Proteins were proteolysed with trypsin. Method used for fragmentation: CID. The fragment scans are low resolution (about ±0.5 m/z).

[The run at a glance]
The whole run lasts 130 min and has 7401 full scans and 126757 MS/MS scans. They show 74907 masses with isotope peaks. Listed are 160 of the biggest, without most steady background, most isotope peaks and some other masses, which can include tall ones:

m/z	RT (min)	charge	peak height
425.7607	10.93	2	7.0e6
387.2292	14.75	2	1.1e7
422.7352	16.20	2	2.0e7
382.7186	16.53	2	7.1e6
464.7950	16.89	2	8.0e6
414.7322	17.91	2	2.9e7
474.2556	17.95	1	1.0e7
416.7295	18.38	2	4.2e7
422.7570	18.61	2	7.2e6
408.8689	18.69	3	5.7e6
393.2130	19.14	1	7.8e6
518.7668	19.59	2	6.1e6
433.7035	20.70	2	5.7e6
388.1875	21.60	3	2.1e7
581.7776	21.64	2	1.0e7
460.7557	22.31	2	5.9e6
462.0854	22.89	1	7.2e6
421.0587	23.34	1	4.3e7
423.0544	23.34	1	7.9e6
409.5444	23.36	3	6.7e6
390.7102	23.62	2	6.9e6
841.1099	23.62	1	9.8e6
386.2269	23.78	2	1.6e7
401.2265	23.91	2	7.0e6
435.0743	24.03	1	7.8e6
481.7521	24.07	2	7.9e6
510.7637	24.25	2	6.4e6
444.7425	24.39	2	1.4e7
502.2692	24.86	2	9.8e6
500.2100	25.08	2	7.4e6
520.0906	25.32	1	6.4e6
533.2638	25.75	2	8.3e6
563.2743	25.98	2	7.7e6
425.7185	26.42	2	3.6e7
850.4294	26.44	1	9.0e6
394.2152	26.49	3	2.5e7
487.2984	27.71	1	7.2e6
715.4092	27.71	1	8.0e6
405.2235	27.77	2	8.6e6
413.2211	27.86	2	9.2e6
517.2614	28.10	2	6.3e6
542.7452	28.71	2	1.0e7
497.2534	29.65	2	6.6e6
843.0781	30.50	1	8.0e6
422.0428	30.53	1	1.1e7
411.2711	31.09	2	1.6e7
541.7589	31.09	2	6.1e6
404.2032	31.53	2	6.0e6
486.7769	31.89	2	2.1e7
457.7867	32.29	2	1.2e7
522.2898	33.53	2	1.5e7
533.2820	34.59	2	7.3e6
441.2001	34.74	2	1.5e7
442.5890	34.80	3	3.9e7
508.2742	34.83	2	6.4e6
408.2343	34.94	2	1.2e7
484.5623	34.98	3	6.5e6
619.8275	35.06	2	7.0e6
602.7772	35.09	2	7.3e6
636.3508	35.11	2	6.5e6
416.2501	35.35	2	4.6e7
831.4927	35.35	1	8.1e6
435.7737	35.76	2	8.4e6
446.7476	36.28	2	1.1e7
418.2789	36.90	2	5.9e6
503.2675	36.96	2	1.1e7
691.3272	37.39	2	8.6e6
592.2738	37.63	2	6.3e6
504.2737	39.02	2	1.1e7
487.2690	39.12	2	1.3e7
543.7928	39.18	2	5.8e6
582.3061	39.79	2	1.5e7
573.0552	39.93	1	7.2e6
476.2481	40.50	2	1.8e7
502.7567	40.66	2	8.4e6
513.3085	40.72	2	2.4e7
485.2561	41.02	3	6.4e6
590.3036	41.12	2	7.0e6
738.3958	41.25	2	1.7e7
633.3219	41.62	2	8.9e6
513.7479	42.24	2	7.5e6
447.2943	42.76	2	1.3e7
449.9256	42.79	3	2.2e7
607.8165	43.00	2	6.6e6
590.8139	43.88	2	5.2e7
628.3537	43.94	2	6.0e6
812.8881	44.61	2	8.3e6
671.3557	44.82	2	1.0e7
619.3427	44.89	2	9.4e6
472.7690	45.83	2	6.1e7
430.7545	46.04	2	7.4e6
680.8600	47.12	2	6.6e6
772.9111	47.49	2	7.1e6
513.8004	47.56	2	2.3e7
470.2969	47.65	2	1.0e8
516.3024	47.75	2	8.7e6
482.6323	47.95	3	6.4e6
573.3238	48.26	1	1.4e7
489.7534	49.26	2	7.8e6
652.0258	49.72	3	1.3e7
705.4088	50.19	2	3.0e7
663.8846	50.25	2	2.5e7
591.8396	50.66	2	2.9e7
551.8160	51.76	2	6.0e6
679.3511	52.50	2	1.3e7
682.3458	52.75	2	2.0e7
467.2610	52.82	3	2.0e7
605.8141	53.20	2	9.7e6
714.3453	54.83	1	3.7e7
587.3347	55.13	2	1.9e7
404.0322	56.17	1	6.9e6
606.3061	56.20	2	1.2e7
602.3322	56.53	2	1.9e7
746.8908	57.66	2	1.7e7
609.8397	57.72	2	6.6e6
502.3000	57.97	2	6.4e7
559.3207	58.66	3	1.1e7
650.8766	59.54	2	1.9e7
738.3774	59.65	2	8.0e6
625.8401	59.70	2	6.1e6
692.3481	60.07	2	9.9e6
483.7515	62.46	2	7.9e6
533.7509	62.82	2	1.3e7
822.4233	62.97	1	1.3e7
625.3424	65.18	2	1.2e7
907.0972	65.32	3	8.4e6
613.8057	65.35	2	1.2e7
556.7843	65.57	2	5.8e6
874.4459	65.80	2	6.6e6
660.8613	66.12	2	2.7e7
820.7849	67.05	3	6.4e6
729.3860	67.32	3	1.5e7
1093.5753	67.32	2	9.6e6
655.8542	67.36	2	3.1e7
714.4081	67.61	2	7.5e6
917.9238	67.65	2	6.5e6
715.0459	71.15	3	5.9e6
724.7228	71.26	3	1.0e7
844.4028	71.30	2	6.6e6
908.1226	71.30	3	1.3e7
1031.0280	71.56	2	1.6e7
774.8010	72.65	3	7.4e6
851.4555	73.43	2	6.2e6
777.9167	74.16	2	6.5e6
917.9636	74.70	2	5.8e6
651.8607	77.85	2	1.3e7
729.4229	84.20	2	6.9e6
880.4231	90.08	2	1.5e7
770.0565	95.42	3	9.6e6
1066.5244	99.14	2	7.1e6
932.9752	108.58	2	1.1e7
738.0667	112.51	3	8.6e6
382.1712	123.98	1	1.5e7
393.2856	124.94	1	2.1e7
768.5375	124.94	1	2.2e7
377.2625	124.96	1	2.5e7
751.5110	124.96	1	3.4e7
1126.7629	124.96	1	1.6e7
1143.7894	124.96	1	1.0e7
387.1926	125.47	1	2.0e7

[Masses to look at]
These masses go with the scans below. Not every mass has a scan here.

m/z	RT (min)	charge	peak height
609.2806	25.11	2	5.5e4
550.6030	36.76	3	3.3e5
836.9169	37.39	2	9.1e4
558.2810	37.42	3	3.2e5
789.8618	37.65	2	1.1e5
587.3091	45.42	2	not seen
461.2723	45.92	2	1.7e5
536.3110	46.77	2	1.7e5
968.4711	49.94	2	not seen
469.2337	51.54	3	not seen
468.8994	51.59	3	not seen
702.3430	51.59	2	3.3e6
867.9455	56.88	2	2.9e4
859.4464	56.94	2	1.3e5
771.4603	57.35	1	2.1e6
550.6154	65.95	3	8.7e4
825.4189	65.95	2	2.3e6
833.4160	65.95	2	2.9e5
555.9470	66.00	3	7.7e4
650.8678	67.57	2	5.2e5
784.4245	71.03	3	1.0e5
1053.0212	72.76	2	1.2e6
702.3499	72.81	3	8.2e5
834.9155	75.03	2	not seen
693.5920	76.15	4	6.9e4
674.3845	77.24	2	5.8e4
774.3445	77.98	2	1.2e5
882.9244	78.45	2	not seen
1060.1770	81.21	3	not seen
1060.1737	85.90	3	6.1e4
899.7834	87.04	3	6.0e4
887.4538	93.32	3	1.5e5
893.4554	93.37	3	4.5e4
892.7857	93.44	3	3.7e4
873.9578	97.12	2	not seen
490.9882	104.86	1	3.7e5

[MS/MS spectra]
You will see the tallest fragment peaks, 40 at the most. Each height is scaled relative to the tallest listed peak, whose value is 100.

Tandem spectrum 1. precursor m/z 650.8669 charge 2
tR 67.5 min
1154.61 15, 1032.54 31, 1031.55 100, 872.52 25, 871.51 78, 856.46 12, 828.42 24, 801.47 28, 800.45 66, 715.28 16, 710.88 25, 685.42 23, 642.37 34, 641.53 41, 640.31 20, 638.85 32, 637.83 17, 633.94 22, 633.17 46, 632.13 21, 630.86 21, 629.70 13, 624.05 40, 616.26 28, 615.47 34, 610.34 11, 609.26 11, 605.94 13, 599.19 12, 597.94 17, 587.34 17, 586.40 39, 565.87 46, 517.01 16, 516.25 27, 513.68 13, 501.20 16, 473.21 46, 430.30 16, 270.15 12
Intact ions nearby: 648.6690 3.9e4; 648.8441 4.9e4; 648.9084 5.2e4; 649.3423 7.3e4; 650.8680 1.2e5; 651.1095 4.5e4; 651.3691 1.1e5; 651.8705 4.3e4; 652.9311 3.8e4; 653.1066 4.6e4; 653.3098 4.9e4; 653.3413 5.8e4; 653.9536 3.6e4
Annotation: 473.21 is y4; 586.40 is y5 +L; 685.42 is y6 +V; 800.45 is y7 +D; 871.51 is y8 +A; 1031.55 is y9 +C[Carbamidomethyl]; 516.25 is y9++; 565.87 is y10++ +V; 270.15 is b3 +LGV; 430.30 is b4 +C[Carbamidomethyl]; 501.20 is b5 +A; 616.26 is b6 +D; 715.28 is b7 +V; 828.42 is b8 +L; 1154.61 is b11 +NLV; 641.53 is precursor-H2O++; 587.34 is y5 M+1; 801.47 is y7 M+1; 872.52 is y8 M+1; 1032.54 is y9 M+1
Proposed peptide: LGVC[Carbamidomethyl]ADVLNLVK 99%

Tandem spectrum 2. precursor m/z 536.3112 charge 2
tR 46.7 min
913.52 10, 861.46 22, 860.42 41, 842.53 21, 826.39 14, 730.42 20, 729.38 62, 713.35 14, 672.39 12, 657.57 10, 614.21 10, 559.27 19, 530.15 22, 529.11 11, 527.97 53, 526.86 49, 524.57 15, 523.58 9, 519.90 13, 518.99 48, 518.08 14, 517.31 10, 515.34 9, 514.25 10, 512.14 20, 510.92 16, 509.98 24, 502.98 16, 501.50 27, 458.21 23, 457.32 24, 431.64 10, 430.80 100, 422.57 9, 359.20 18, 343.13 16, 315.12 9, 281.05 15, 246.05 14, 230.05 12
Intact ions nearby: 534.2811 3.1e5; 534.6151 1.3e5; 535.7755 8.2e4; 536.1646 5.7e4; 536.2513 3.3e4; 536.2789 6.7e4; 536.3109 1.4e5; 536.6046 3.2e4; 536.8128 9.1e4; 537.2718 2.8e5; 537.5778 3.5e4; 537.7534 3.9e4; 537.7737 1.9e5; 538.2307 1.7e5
Annotation: 246.05 is y2 +AR; 359.20 is y3 +L; 672.39 is y6 +DVV; 729.38 is y7 +G; 842.53 is y8 +L; 913.52 is y9 +A; 457.32 is y9++; 230.05 is b3 +SAA; 343.13 is b4 +L; 614.21 is b7 +GDV; 713.35 is b8 +V; 826.39 is b9 +L; 315.12 is a4; 526.86 is precursor-H2O++; 730.42 is y7 M+1
Proposed peptide: SAALGDVVLAR 99%

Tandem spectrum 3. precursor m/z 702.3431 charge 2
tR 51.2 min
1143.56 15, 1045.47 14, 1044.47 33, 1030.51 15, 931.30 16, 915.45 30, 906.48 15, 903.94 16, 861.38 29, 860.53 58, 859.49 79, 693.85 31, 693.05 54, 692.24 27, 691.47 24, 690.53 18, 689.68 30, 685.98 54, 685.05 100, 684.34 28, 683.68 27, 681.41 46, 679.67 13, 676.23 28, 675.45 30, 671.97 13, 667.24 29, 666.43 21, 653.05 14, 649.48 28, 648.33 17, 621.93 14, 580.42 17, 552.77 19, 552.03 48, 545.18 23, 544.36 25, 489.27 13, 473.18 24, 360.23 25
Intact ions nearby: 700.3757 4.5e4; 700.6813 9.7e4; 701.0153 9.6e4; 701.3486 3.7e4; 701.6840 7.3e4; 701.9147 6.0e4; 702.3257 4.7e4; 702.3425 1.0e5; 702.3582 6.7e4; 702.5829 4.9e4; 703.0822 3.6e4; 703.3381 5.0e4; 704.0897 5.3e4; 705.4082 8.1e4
Annotation: 360.23 is y3 +VNK; 473.18 is y4 +I; 544.36 is y5 +A; 691.47 is y6 +F; 859.49 is y8 +PA; 1030.51 is y10 +GN; 580.42 is y11++ +E; 545.18 is b5; 931.30 is b9; 1044.47 is b10 +I; 1143.56 is b11 +V; 693.05 is precursor-H2O++; 1045.47 is b10 M+1
Proposed peptide: DEEGNPAFAIVNK 99%

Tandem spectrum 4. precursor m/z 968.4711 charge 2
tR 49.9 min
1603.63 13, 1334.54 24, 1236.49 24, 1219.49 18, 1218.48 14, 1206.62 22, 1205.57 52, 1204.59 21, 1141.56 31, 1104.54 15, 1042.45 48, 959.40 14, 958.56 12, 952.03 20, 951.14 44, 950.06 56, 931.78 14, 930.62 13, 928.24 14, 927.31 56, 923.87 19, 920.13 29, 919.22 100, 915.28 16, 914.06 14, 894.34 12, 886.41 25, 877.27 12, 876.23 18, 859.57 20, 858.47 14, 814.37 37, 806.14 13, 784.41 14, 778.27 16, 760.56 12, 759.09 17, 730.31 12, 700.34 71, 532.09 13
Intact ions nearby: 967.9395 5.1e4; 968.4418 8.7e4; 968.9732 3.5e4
Annotation: 532.09 is y6; 700.34 is y8 +PA; 814.37 is y9 +N; 927.31 is y10 +L; 1042.45 is y11 +D; 1141.56 is y12 +V; 894.34 is b8; 1236.49 is b11 +DLN; 1603.63 is b16; 778.27 is b7-NH3; 876.23 is b8-H2O; 1104.54 is b10-H2O; 1218.48 is b11-H2O; 1219.49 is b11-NH3; 959.40 is precursor-H2O++; 928.24 is y10 M+1
Proposed peptide: SVTYNTEVDLNPAGAAGTR 90%

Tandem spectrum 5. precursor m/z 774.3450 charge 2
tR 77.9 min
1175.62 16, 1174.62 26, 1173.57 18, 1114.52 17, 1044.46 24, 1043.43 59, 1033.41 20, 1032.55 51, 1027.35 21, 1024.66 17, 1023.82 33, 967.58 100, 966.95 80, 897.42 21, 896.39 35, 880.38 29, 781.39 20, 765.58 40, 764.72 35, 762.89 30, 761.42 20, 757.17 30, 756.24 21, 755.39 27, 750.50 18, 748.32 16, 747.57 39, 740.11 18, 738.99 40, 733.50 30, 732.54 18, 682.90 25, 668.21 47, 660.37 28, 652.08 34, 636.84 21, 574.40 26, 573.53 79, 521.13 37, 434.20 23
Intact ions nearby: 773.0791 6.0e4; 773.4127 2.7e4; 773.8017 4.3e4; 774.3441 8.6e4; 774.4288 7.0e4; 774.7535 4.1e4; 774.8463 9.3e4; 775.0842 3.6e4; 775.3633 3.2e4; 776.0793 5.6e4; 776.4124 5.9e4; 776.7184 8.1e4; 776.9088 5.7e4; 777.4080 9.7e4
Annotation: 521.13 is y4; 668.21 is y5 +F; 781.39 is y6 +L; 896.39 is y7 +D; 1043.43 is y8 +F; 880.38 is b7; 1027.35 is b8 +F; 765.58 is precursor-H2O++; 897.42 is y7 M+1; 1044.46 is y8 M+1
Proposed peptide: FEEVFDLFC[Carbamidomethyl]EGR 90%

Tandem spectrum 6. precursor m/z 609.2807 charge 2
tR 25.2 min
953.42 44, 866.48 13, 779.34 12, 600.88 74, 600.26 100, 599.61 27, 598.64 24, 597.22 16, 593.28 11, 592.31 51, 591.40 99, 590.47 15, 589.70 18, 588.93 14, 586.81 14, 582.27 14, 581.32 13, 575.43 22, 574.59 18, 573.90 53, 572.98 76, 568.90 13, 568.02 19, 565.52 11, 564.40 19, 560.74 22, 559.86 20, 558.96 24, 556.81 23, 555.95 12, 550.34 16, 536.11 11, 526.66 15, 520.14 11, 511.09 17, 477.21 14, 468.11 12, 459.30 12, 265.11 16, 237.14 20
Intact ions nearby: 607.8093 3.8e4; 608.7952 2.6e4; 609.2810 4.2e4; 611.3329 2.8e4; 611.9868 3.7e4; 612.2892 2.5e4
Annotation: 564.40 is y4; 779.34 is y7 +GSA; 866.48 is y8 +S; 953.42 is y9 +S; 477.21 is y9++; 558.96 is y10++ +Y; 265.11 is b2 +TY; 237.14 is a2; 600.26 is precursor-H2O++
Proposed peptide: TYSSGSAQFNR 99%

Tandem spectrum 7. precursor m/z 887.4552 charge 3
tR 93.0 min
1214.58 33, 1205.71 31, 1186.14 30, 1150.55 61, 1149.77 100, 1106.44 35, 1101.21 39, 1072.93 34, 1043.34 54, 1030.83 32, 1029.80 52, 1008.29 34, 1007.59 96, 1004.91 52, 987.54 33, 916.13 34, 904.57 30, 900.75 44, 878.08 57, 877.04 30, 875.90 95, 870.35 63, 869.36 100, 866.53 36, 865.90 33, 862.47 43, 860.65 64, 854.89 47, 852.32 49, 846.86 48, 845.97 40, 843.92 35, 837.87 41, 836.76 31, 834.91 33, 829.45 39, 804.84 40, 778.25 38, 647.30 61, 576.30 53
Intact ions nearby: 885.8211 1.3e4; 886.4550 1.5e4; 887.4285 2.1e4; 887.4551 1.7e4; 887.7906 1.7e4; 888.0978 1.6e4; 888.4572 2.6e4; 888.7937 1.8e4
Annotation: 576.30 is y5; 647.30 is y6 +A; 987.54 is y9 +VQI; 865.90 is y15++; 1029.80 is y18++ +PET; 1072.93 is y19++ +S; 829.45 is b8; 837.87 is b15++; 1007.59 is b18++ +VQI; 1043.34 is b19++ +A; 1149.77 is b21++ +NV; 1214.58 is b22++ +E
Proposed peptide: IVMDGSPETPLEYIQVQIANVESK 90%

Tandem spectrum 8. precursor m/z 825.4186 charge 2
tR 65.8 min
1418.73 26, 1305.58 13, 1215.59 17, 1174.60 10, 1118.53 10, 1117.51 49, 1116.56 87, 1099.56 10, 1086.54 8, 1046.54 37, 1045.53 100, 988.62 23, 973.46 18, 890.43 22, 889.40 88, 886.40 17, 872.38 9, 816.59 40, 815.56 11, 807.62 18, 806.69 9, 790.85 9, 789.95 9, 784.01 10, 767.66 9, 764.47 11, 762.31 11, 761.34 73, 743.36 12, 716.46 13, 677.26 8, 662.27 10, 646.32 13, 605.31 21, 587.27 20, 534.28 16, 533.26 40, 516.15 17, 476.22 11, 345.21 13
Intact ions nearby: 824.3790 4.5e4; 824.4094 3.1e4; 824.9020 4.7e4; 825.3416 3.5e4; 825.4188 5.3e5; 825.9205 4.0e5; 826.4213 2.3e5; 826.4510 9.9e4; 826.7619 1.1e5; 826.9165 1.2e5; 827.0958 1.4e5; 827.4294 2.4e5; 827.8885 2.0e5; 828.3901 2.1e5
Annotation: 345.21 is y3 +LGR; 476.22 is y4 +M; 533.26 is y5 +G; 646.32 is y6 +L; 889.40 is y8 +QD; 988.62 is y9 +V; 1045.53 is y10 +G; 1116.56 is y11 +A; 1215.59 is y12 +V; 716.46 is y14++ +SE; 534.28 is b5; 605.31 is b6 +A; 662.27 is b7 +G; 1174.60 is b12; 1305.58 is b13 +M; 1418.73 is b14 +L; 587.27 is b6-H2O; 516.15 is b5-H2O or y5-NH3; 743.36 is b8-H2O or y7-H2O; 761.34 is y7 or b8; 872.38 is b9-NH3 or y8-NH3; 1099.56 is b11-H2O or y11-NH3; 816.59 is precursor-H2O++; 890.43 is y8 M+1; 1046.54 is y10 M+1
Proposed peptide: FASEVAGVQDLGMLGR 99%

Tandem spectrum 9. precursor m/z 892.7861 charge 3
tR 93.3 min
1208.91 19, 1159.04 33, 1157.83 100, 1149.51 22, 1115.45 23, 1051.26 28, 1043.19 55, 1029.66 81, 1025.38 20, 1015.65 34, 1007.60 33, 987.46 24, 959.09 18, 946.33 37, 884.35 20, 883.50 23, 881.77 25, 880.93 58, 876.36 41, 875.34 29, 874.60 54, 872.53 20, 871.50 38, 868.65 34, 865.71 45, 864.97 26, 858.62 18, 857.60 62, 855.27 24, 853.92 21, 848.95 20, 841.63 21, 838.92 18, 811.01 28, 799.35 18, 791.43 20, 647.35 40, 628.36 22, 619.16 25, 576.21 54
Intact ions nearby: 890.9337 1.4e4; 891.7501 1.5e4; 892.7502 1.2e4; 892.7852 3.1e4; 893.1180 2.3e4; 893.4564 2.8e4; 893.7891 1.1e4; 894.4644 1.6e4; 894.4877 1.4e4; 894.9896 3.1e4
Relative to scan 7, the neutral mass is about 15.99 Da heavier. The peaks in common include that scan's y5, y6, y9, y15++ and y18++. Shifted by that mass, divided by the ion's charge: scan 7's b18++ to 1015.65, b19++ to 1051.26, b21++ to 1157.83.
Annotation: 576.21 is y5; 647.35 is y6 +A; 987.46 is y9 +VQI; 1115.45 is y10 +Q; 865.71 is y15++; 1029.66 is y18++ +PET; 619.16 is b6; 946.33 is b9 +PET; 959.09 is b17++; 1015.65 is b18++ +I; 1051.26 is b19++ +A; 1157.83 is b21++ +NV; 1025.38 is b10-H2O
Proposed peptide: IVM[Oxidation]DGSPETPLEYIQVQIANVESK 90%

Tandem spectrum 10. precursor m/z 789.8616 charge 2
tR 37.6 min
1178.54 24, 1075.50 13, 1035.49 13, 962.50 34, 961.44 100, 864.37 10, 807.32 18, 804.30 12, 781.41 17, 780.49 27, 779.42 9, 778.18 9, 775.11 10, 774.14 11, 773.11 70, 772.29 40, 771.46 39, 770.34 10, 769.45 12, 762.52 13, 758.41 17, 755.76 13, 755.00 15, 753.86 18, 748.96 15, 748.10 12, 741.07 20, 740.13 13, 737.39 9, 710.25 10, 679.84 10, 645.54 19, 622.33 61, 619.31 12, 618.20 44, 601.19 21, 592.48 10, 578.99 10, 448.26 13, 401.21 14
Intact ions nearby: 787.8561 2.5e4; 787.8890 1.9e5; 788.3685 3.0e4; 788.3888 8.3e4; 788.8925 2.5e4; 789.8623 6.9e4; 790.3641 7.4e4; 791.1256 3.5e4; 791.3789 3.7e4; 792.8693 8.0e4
Annotation: 401.21 is y3 +PER; 710.25 is y6 +PPD; 807.32 is y7 +P; 864.37 is y8 +G; 961.44 is y9 +P; 1075.50 is y10 +N; 622.33 is y12++ +PA; 679.84 is y13++ +D; 618.20 is b6; 772.29 is b8 +PG; 1178.54 is b12; 601.19 is b6-NH3; 1035.49 is a11; 619.31 is b6 M+1; 962.50 is y9 M+1
Proposed peptide: GYDPANPGPPPDPER 99%

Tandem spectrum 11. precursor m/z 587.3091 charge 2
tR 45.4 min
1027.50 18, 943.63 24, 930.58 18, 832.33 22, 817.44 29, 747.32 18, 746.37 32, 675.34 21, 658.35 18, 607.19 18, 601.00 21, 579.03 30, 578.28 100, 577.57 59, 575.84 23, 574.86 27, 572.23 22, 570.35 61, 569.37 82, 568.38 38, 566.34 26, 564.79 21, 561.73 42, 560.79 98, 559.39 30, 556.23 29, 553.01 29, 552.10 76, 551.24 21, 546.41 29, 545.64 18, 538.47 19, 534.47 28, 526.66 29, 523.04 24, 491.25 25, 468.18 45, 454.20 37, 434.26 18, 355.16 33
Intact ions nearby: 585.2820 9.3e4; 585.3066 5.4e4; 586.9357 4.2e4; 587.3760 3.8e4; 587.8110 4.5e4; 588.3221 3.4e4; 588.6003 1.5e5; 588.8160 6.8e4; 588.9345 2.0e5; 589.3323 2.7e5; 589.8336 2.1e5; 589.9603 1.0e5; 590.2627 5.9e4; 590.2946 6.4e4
Annotation: 434.26 is y4; 491.25 is y5 +G; 675.34 is y7 +AL; 746.37 is y8 +A; 817.44 is y9 +A; 930.58 is y10 +L; 1027.50 is b11; 658.35 is y7-NH3; 578.28 is precursor-H2O++; 747.32 is y8 M+1
Proposed peptide: DQLAAALGSAEK 99%

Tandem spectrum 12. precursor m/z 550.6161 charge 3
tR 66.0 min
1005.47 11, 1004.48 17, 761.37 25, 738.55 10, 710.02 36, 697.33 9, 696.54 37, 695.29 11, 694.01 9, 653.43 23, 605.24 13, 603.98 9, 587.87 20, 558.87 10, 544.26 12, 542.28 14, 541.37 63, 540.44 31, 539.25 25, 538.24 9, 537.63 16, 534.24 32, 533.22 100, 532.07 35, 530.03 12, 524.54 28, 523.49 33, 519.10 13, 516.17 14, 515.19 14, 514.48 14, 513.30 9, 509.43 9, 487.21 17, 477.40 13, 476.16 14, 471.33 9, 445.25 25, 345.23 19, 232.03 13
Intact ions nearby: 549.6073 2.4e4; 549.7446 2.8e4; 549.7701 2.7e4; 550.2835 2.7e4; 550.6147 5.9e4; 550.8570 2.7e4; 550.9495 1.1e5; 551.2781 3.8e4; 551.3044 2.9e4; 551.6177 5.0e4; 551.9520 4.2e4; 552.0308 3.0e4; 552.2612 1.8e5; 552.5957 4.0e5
The same neutral mass as scan 8, in a different charge state and at about the same time. Recurring here: scan 8's b6, y3, y4 and y5.
Annotation: 232.03 is y2 +GR; 345.23 is y3 +L; 476.16 is y4 +M; 533.22 is y5 +G; 523.49 is y10++; 558.87 is y11++ +A; 605.24 is b6; 1004.48 is b10; 587.87 is b12++ +LG; 653.43 is b13++ +M; 710.02 is b14++ +L; 738.55 is b15++ +G; 445.25 is y8++ or b9++; 516.17 is b5-H2O or y5-NH3; 761.37 is y7 or b8; 1005.47 is b10 M+1
Proposed peptide: FASEVAGVQDLGMLGR 99%

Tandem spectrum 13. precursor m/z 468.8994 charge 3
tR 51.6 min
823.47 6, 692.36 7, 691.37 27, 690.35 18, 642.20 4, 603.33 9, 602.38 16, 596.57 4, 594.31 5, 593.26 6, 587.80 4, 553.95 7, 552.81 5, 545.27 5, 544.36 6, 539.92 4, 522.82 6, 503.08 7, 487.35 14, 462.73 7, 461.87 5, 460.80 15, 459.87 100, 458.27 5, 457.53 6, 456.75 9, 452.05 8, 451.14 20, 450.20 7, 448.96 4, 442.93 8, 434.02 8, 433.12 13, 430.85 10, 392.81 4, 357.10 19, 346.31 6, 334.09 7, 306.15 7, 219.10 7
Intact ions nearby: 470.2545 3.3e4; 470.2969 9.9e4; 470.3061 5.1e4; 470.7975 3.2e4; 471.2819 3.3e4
Annotation: 544.36 is y5; 691.37 is y6 +F; 487.35 is y9++ +NPA; 642.20 is b6; 357.10 is b7++ +A; 522.82 is b10++ +FAI; 692.36 is y6 M+1
Proposed peptide: DEEGNPAFAIVNK selected as M+1 65%; alternatively something else 35%

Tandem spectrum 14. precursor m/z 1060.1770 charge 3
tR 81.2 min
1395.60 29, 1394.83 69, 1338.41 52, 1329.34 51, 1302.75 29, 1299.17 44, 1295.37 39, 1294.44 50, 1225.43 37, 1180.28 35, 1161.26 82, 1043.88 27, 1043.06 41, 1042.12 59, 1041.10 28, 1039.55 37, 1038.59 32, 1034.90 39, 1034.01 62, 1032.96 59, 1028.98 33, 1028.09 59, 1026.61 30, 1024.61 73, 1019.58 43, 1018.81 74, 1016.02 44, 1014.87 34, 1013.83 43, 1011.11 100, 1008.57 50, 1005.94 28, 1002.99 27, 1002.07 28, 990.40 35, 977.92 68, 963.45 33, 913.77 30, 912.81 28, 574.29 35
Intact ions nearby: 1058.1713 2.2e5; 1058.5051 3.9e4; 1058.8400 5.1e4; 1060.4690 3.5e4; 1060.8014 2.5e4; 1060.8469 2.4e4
Annotation: 574.29 is y5; 963.45 is y8 +EFI; 1039.55 is y19++; 1302.75 is b24++; 1338.41 is b25++ +A; 1394.83 is b26++ +L
Proposed peptide: AHNFGWTNGDSILADSGTEQLEFIALSQR selected as M+1 25%; alternatively AHNFGWTN[Deamidated]GDSILADSGTEQLEFIALSQR 5%; alternatively something else 70%

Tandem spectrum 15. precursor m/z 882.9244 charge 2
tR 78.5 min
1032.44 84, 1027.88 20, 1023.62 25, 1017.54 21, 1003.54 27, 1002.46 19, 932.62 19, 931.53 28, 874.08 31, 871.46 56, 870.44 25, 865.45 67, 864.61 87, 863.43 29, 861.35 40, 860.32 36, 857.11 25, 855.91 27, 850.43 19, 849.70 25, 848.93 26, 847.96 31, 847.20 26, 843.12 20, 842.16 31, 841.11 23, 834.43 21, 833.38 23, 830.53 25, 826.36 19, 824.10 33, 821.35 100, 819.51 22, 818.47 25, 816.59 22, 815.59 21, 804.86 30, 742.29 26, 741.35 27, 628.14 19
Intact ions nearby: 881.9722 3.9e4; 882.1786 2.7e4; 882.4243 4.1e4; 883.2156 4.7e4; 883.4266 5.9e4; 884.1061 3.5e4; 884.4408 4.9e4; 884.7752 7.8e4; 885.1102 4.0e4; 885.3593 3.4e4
Annotation: 860.32 is y8; 931.53 is y9 +A; 1002.46 is y10 +A; 833.38 is b7; 1017.54 is b9 +AI; 932.62 is y9 M+1
Proposed peptide: C[Carbamidomethyl]EEELTAAIETALGEK selected as M+1 55%; alternatively something else 45%

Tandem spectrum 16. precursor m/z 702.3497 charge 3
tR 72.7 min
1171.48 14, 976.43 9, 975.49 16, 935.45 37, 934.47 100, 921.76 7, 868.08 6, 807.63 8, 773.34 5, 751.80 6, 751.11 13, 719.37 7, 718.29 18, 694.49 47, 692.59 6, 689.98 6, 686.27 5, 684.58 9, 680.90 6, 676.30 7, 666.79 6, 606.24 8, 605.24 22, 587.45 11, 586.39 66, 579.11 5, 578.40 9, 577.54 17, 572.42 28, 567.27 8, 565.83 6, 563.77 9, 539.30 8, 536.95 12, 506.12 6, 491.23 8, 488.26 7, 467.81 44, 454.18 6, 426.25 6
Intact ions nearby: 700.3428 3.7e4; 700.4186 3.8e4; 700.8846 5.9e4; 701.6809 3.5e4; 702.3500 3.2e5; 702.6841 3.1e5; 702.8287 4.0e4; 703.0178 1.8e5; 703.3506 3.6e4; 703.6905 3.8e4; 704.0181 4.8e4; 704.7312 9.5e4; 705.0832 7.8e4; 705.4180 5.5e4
Annotation: 934.47 is y7; 467.81 is y7++; 565.83 is y9++ +PV; 694.49 is y11++ +PC[Carbamidomethyl]; 751.11 is y12++ +L; 807.63 is y13++ +N; 491.23 is b4; 605.24 is b5 +N; 718.29 is b6 +L; 975.49 is b8 +PC[Carbamidomethyl]; 488.26 is b8++; 536.95 is b9++ +P; 1171.48 is b10 +V; 586.39 is b10++; 577.54 is b10-H2O++; 606.24 is b5 M+1; 719.37 is b6 M+1; 935.45 is y7 M+1; 976.43 is b8 M+1
Proposed peptide: VDYLNLPC[Carbamidomethyl]PVPYEEIQR 90%

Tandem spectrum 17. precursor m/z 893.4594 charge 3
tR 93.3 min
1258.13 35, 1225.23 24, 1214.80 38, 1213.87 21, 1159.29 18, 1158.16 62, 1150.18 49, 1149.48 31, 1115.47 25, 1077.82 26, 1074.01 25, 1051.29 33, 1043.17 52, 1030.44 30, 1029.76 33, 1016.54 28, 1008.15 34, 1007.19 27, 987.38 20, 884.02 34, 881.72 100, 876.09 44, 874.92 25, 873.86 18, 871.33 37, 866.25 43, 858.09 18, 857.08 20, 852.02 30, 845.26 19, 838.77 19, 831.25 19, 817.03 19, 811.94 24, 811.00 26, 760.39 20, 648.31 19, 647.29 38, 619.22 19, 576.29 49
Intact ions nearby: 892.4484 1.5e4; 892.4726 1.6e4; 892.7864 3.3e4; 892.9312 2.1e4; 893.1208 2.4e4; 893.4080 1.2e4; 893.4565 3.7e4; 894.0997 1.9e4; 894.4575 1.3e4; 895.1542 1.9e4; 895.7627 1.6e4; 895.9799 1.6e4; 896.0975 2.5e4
Annotation: 576.29 is y5; 647.29 is y6 +A; 760.39 is y7 +I; 987.38 is y9 +VQ; 1115.47 is y10 +Q; 866.25 is y15++; 1029.76 is y18++ +PET; 619.22 is b6; 845.26 is b8 +PE; 1051.29 is b19++; 857.08 is y15-H2O++; 648.31 is y6 M+1
Proposed peptide: IVM[Oxidation]DGSPETPLEYIQVQIANVESK selected as M+2 65%; alternatively something else 35%

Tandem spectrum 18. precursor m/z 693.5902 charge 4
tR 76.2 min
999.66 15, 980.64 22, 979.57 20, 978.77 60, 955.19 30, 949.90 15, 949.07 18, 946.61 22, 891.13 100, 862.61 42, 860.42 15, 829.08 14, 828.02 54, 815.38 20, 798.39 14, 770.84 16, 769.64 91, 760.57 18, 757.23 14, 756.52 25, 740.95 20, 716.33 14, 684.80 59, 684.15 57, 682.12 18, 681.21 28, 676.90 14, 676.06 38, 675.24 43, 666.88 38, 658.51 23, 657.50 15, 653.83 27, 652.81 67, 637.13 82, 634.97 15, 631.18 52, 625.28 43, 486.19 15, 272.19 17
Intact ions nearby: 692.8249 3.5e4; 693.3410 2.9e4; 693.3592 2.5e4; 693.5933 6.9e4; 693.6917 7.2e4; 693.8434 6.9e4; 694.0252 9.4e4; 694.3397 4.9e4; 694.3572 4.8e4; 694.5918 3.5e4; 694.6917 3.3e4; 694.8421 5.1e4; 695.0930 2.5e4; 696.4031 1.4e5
Annotation: 272.19 is y2 +PR; 486.19 is y4 +VD; 978.77 is y16++; 652.81 is y16+++; 815.38 is b8; 999.66 is b17++; 798.39 is b8-NH3; 716.33 is y6 or b7
Proposed peptide: QVFNVAGVPIEWEEHYVGTEVDPR selected as M+1 45%; alternatively something else 55%

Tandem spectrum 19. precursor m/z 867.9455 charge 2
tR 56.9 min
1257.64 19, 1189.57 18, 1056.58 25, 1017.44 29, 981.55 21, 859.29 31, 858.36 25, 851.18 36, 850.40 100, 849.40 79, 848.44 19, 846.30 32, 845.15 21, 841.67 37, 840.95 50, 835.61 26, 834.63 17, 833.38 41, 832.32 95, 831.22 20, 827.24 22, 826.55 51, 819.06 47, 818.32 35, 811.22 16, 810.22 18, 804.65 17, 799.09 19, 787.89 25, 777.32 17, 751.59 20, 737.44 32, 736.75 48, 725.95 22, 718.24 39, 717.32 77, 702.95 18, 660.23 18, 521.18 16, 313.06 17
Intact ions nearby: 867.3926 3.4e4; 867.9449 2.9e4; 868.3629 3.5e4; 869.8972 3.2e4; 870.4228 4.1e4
Annotation: nothing assigned
Proposed peptide: no reliable match

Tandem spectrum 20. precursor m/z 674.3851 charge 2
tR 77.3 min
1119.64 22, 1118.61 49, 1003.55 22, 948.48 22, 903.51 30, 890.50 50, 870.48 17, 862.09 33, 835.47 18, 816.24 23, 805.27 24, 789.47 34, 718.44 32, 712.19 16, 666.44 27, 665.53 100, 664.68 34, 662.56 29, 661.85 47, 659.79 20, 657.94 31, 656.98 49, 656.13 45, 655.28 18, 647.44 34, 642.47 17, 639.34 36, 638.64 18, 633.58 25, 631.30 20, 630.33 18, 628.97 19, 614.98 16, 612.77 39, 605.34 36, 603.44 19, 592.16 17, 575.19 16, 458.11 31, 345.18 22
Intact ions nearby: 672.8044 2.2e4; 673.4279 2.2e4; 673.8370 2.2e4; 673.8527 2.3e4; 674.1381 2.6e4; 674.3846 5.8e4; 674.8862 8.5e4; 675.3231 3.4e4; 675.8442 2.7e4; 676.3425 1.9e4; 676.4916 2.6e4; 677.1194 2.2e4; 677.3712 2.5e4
Annotation: 605.34 is y5; 718.44 is y6 +L; 789.47 is y7 +A; 890.50 is y8 +T; 1118.61 is y10 +DL; 458.11 is b4; 630.33 is b6 +TA; 614.98 is y11-H2O++; 345.18 is y3 or b3; 1003.55 is y9 or b9; 665.53 is precursor-H2O++; 1119.64 is y10 M+1
Proposed peptide: TQDLTALFLAVR 95%

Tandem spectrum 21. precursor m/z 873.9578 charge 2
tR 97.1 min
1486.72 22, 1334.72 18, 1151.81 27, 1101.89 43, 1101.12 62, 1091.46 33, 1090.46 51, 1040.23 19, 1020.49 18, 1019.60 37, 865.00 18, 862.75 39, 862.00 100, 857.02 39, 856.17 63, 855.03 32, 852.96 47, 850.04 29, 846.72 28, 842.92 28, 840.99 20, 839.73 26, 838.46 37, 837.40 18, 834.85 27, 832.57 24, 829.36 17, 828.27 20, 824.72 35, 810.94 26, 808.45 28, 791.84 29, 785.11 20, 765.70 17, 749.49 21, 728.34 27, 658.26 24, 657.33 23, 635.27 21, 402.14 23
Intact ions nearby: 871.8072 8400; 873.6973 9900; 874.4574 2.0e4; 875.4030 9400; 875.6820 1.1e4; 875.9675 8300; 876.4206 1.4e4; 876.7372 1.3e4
Annotation: 808.45 is y7; 1019.60 is y9 +PN; 1090.46 is y10 +A; 1334.72 is y12 +IM; 657.33 is b6; 728.34 is b7 +A; 1486.72 is b14; 865.00 is precursor-H2O++; 1020.49 is y9 M+1; 1091.46 is y10 M+1
Proposed peptide: GLLEIMAPNFLSTVQN 50%; alternatively something else 50%

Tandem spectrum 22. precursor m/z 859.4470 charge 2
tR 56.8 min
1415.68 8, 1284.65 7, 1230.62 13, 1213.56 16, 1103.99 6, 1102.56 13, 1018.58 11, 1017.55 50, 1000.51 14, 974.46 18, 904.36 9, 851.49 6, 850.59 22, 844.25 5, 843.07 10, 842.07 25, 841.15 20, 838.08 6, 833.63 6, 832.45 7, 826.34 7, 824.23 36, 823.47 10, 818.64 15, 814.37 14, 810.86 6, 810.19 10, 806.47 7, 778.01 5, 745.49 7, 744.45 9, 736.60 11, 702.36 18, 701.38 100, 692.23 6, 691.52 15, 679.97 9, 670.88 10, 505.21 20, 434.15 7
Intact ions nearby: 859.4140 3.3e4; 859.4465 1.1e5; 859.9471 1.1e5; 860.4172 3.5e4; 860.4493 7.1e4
Annotation: 434.15 is y3 +MQR; 505.21 is y4 +A; 701.38 is y6 +PV; 814.37 is y7 +I; 974.46 is y8 +C[Carbamidomethyl]; 1102.56 is y9 +Q; 1230.62 is y10 +Q; 679.97 is y11++ +Q; 736.60 is y12++ +L; 810.19 is y13++ +F; 744.45 is b6; 904.36 is b7 +C[Carbamidomethyl]; 1017.55 is b8 +I; 1284.65 is b11 +PVA; 1415.68 is b12 +M; 1000.51 is b8-NH3; 1213.56 is b10 or y10-NH3; 850.59 is precursor-H2O++; 702.36 is y6 M+1; 1018.58 is b8 M+1
Proposed peptide: VFLQQQC[Carbamidomethyl]IPVAMQR 99%

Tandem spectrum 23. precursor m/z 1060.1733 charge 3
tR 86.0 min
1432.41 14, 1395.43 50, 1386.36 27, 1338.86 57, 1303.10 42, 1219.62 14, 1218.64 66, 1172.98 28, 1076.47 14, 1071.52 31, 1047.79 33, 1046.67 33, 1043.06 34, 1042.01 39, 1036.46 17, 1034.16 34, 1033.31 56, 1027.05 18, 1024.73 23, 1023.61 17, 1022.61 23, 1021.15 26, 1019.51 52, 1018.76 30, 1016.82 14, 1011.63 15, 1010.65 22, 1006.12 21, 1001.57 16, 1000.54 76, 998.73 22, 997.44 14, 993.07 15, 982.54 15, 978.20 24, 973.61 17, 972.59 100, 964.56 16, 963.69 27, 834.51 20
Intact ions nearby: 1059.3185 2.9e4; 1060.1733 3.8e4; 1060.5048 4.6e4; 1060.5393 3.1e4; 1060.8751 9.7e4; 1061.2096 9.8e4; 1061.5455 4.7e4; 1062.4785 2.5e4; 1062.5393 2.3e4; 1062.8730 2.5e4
Annotation: 834.51 is y7; 963.69 is y8 +E; 1076.47 is y9 +L; 1172.98 is b22++; 1303.10 is b24++ +FI; 1338.86 is b25++ +A; 1395.43 is b26++ +L; 1386.36 is b26-H2O++; 964.56 is y8 M+1
Proposed peptide: AHNFGWTN[Deamidated]GDSILADSGTEQLEFIALSQR 35%; alternatively AHN[Deamidated]FGWTNGDSILADSGTEQLEFIALSQR 5%; alternatively something else 60%
Localization is not certain.

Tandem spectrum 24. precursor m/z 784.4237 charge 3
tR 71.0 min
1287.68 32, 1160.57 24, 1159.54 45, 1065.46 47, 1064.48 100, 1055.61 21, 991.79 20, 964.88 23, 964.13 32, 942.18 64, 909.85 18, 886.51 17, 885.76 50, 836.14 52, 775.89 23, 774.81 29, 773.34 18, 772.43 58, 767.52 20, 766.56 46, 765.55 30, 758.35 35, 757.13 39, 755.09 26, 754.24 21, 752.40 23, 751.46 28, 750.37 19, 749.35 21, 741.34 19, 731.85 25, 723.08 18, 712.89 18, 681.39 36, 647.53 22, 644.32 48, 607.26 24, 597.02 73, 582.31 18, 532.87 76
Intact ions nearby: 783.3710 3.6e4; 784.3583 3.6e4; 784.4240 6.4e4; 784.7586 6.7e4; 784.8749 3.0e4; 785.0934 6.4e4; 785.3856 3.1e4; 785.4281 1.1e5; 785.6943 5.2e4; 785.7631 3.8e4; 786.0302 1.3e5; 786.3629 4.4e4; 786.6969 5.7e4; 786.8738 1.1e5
Annotation: 1064.48 is y9; 532.87 is y9++; 597.02 is y10++ +K; 647.53 is y11++ +T; 754.24 is y13++ +DV; 836.14 is y14++ +Y; 885.76 is y15++ +V; 942.18 is y16++ +L; 991.79 is y17++ +V; 1055.61 is y19++ +GA; 582.31 is b7; 681.39 is b8 +V; 1159.54 is b12; 1287.68 is b13 +K; 644.32 is b13++; 1065.46 is y9 M+1; 1160.57 is b12 M+1
Proposed peptide: GALGAVLVYDVTKPTTFENISR 90%

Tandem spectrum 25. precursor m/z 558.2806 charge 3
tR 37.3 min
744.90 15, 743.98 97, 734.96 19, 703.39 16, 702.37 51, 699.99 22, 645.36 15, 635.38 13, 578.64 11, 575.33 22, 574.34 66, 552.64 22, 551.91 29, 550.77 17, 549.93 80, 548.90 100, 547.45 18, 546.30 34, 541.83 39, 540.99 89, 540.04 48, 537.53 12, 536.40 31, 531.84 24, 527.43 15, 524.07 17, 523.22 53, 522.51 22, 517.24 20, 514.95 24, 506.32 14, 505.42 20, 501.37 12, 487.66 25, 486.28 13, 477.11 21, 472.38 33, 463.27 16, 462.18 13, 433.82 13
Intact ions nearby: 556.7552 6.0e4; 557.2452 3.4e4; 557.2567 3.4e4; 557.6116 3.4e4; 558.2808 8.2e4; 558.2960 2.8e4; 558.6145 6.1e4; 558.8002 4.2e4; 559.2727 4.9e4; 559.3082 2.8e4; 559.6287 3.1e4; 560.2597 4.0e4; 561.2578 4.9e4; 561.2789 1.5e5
Annotation: 517.24 is y5; 574.34 is y6 +G; 645.36 is y7 +A; 702.37 is y8 +G; 743.98 is y16++; 486.28 is b10++; 514.95 is b11++ +G; 635.38 is b14++ +AGI; 699.99 is b15++ +E; 575.33 is y6 M+1; 703.39 is y8 M+1
Proposed peptide: SVGGHVVDGYGAGIEGAK 99%

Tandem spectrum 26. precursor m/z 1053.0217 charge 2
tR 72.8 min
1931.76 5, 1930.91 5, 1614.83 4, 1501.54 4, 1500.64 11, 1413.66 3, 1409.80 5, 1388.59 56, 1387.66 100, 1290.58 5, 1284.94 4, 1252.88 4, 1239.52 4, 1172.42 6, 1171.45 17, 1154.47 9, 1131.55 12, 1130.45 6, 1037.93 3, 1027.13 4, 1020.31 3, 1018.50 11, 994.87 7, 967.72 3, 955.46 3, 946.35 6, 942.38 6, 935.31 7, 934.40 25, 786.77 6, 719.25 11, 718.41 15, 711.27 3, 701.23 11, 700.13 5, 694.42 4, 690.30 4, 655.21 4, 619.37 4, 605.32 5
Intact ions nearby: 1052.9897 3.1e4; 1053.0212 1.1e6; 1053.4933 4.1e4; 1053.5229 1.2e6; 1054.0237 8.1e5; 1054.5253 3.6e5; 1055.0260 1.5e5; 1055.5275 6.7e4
The same neutral mass as scan 16, in a different charge state and at about the same time. Shared peaks include scan 16's b5, b6, b10, y7 and y11++.
Annotation: 934.40 is y7; 1130.45 is y9 +PV; 1290.58 is y10 +C[Carbamidomethyl]; 1387.66 is y11 +P; 694.42 is y11++; 1500.64 is y12 +L; 1614.83 is y13 +N; 605.32 is b5; 718.41 is b6 +L; 1171.45 is b10; 1930.91 is b16; 701.23 is b6-NH3; 1154.47 is b10-NH3; 1413.66 is b12-H2O; 690.30 is a6; 935.31 is y7 M+1; 1172.42 is b10 M+1; 1388.59 is y11 M+1; 1501.54 is y12 M+1; 1931.76 is b16 M+1
Proposed peptide: VDYLNLPC[Carbamidomethyl]PVPYEEIQR 99%

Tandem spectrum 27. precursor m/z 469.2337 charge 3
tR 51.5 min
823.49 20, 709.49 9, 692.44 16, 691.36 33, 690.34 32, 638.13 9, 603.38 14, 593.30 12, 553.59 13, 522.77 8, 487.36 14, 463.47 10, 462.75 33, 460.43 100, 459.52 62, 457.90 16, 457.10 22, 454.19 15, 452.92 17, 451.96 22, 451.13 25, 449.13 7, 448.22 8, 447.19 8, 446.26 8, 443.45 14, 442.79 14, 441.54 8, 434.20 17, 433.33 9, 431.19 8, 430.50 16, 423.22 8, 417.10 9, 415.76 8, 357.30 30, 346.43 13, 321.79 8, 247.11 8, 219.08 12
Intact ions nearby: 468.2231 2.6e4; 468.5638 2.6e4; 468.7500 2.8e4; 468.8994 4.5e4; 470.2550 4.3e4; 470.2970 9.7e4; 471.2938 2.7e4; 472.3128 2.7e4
Annotation: 691.36 is y6; 346.43 is y6++; 430.50 is y8++ +PA; 487.36 is y9++ +N; 431.19 is b4; 321.79 is b6++ +NP; 357.30 is b7++ +A; 522.77 is b10++ +FAI; 462.75 is precursor-H2O+++; 692.44 is y6 M+1
Proposed peptide: DEEGNPAFAIVNK selected as M+2 25%; alternatively something else 75%

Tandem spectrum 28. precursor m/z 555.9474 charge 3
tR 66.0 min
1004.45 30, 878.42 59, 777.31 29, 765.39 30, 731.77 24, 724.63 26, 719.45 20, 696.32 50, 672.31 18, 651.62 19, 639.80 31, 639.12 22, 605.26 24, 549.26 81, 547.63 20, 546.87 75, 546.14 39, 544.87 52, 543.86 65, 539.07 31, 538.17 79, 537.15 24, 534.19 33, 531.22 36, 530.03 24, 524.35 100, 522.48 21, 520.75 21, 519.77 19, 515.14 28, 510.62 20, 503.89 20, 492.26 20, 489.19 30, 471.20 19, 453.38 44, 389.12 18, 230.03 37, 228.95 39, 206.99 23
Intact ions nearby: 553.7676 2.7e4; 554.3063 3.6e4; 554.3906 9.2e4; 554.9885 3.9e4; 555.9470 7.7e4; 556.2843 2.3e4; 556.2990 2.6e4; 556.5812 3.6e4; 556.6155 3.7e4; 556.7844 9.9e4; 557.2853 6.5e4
Against scan 12, the neutral mass is about 15.99 Da heavier. Recurring here: that scan's b6. Moved by the same mass: that scan's y4 to 492.26, y5 to 549.26.
Annotation: 492.26 is y4; 549.26 is y5 +G; 777.31 is y7 +DL; 389.12 is y7++; 453.38 is y8++ +Q; 724.63 is y14++; 534.19 is b5; 605.26 is b6 +A; 531.22 is y10++ or y5-H2O; 672.31 is y13-NH3++ or y13-H2O++; 1004.45 is y9 or b10
Proposed peptide: FASEVAGVQDLGM[Oxidation]LGR 99%

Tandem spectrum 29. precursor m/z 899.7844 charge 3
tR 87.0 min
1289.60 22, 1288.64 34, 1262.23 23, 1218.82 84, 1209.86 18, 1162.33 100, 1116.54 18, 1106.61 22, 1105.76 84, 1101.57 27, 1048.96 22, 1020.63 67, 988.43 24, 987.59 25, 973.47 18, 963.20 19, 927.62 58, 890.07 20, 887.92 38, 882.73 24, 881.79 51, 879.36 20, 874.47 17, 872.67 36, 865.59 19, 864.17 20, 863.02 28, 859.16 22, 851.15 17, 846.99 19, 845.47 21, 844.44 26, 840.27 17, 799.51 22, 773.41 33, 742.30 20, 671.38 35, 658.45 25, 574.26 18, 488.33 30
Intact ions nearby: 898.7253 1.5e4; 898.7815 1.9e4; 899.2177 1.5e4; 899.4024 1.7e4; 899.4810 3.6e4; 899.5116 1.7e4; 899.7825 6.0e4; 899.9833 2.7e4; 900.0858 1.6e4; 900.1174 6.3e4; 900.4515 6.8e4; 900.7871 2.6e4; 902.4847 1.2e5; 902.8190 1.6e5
Annotation: 488.33 is y4; 658.45 is y6 +GI; 773.41 is y7 +D; 844.44 is y8 +A; 973.47 is y9 +E; 1101.57 is y10 +Q; 742.30 is b13++; 863.02 is b15++ +LQ; 927.62 is b16++ +E; 963.20 is b17++ +A; 1020.63 is b18++ +D; 1048.96 is b19++ +G; 1105.76 is b20++ +I; 1162.33 is b21++ +I; 1218.82 is b22++ +I; 1262.23 is b23++ +S; 851.15 is y15-H2O++
Proposed peptide: VENAEGLEHFDEILQEADGIIISR 90%

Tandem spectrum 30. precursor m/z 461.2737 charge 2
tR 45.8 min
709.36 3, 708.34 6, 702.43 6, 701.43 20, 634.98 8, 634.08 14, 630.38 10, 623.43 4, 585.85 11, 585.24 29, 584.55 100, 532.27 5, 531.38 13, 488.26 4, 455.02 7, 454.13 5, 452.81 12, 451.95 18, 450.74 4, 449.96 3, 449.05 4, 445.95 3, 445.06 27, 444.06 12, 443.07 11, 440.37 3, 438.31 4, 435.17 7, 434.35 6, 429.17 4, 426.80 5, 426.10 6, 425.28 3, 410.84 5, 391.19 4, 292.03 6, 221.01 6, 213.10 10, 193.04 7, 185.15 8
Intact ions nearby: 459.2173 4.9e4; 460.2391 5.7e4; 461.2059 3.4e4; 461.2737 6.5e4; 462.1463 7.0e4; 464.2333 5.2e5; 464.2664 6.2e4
Annotation: 531.38 is y5; 630.38 is y6 +V; 701.43 is y7 +A; 221.01 is b2 +GY; 292.03 is b3 +A; 391.19 is b4 +V; 193.04 is a2; 532.27 is y5 M+1; 702.43 is y7 M+1
Proposed peptide: GYAVSAILK 80%; alternatively something else 20%

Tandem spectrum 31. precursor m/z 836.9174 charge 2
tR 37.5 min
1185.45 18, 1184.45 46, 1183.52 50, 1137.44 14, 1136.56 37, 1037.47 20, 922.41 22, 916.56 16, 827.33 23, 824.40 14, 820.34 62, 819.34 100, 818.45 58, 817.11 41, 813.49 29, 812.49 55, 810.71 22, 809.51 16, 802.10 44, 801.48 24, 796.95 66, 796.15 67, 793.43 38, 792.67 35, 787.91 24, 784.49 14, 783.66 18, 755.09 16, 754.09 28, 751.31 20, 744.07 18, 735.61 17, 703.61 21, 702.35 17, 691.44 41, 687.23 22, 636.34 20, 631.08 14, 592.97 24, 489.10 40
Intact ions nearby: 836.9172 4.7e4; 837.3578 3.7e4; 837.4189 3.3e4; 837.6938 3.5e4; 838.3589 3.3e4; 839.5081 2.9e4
Annotation: 702.35 is y8; 922.41 is y10 +GY; 1037.47 is y11 +D; 1136.56 is y12 +V; 744.07 is y16++; 793.43 is y17++ +V; 636.34 is b7; 751.31 is b8 +D; 1137.44 is y12 M+1
Proposed peptide: SVGGHVVDGYGAGIEGAK 90%

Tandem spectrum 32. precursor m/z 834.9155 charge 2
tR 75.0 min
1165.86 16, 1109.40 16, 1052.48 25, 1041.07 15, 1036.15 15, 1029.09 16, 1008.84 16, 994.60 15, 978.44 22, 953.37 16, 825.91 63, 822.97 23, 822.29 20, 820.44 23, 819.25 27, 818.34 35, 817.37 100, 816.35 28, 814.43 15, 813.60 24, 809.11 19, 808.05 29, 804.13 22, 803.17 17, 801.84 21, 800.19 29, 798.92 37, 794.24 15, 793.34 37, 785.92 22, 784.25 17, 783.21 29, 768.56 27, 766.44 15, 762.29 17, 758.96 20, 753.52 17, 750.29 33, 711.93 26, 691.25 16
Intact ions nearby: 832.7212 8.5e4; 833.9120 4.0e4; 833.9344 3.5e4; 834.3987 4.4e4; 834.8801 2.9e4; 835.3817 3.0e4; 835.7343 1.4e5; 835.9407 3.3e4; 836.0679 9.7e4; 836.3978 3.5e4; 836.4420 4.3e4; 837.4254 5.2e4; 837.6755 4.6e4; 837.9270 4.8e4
Annotation: nothing assigned
Proposed peptide: none found

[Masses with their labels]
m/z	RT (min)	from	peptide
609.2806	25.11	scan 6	TYSSGSAQFNR
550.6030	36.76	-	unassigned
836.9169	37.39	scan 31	SVGGHVVDGYGAGIEGAK
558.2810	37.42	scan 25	SVGGHVVDGYGAGIEGAK
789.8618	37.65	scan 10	GYDPANPGPPPDPER
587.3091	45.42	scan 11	DQLAAALGSAEK
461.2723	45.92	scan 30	GYAVSAILK (uncertain)
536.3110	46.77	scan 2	SAALGDVVLAR
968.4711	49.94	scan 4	SVTYNTEVDLNPAGAAGTR
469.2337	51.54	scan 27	DEEGNPAFAIVNK selected as M+2 (only a guess)
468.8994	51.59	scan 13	DEEGNPAFAIVNK selected as M+1 (uncertain)
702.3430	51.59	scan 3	DEEGNPAFAIVNK
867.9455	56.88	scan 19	unassigned
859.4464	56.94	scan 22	VFLQQQC[Carbamidomethyl]IPVAMQR
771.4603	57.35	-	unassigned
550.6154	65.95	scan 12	FASEVAGVQDLGMLGR
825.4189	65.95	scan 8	FASEVAGVQDLGMLGR
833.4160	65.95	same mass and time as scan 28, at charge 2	FASEVAGVQDLGM[Oxidation]LGR
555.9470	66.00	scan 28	FASEVAGVQDLGM[Oxidation]LGR
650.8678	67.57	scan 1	LGVC[Carbamidomethyl]ADVLNLVK
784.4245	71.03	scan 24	GALGAVLVYDVTKPTTFENISR
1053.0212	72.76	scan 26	VDYLNLPC[Carbamidomethyl]PVPYEEIQR
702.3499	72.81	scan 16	VDYLNLPC[Carbamidomethyl]PVPYEEIQR
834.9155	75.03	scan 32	unassigned
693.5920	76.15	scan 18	QVFNVAGVPIEWEEHYVGTEVDPR selected as M+1 (only a guess)
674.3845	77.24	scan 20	TQDLTALFLAVR
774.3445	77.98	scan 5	FEEVFDLFC[Carbamidomethyl]EGR
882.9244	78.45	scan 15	C[Carbamidomethyl]EEELTAAIETALGEK selected as M+1 (uncertain)
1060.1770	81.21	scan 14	AHNFGWTNGDSILADSGTEQLEFIALSQR selected as M+1 (only a guess)
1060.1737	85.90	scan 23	AHNFGWTN[Deamidated]GDSILADSGTEQLEFIALSQR (only a guess)
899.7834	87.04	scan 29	VENAEGLEHFDEILQEADGIIISR
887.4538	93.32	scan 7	IVMDGSPETPLEYIQVQIANVESK
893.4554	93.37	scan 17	IVM[Oxidation]DGSPETPLEYIQVQIANVESK selected as M+2 (uncertain)
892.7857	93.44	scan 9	IVM[Oxidation]DGSPETPLEYIQVQIANVESK
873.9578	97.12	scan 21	GLLEIMAPNFLSTVQN (only a guess)
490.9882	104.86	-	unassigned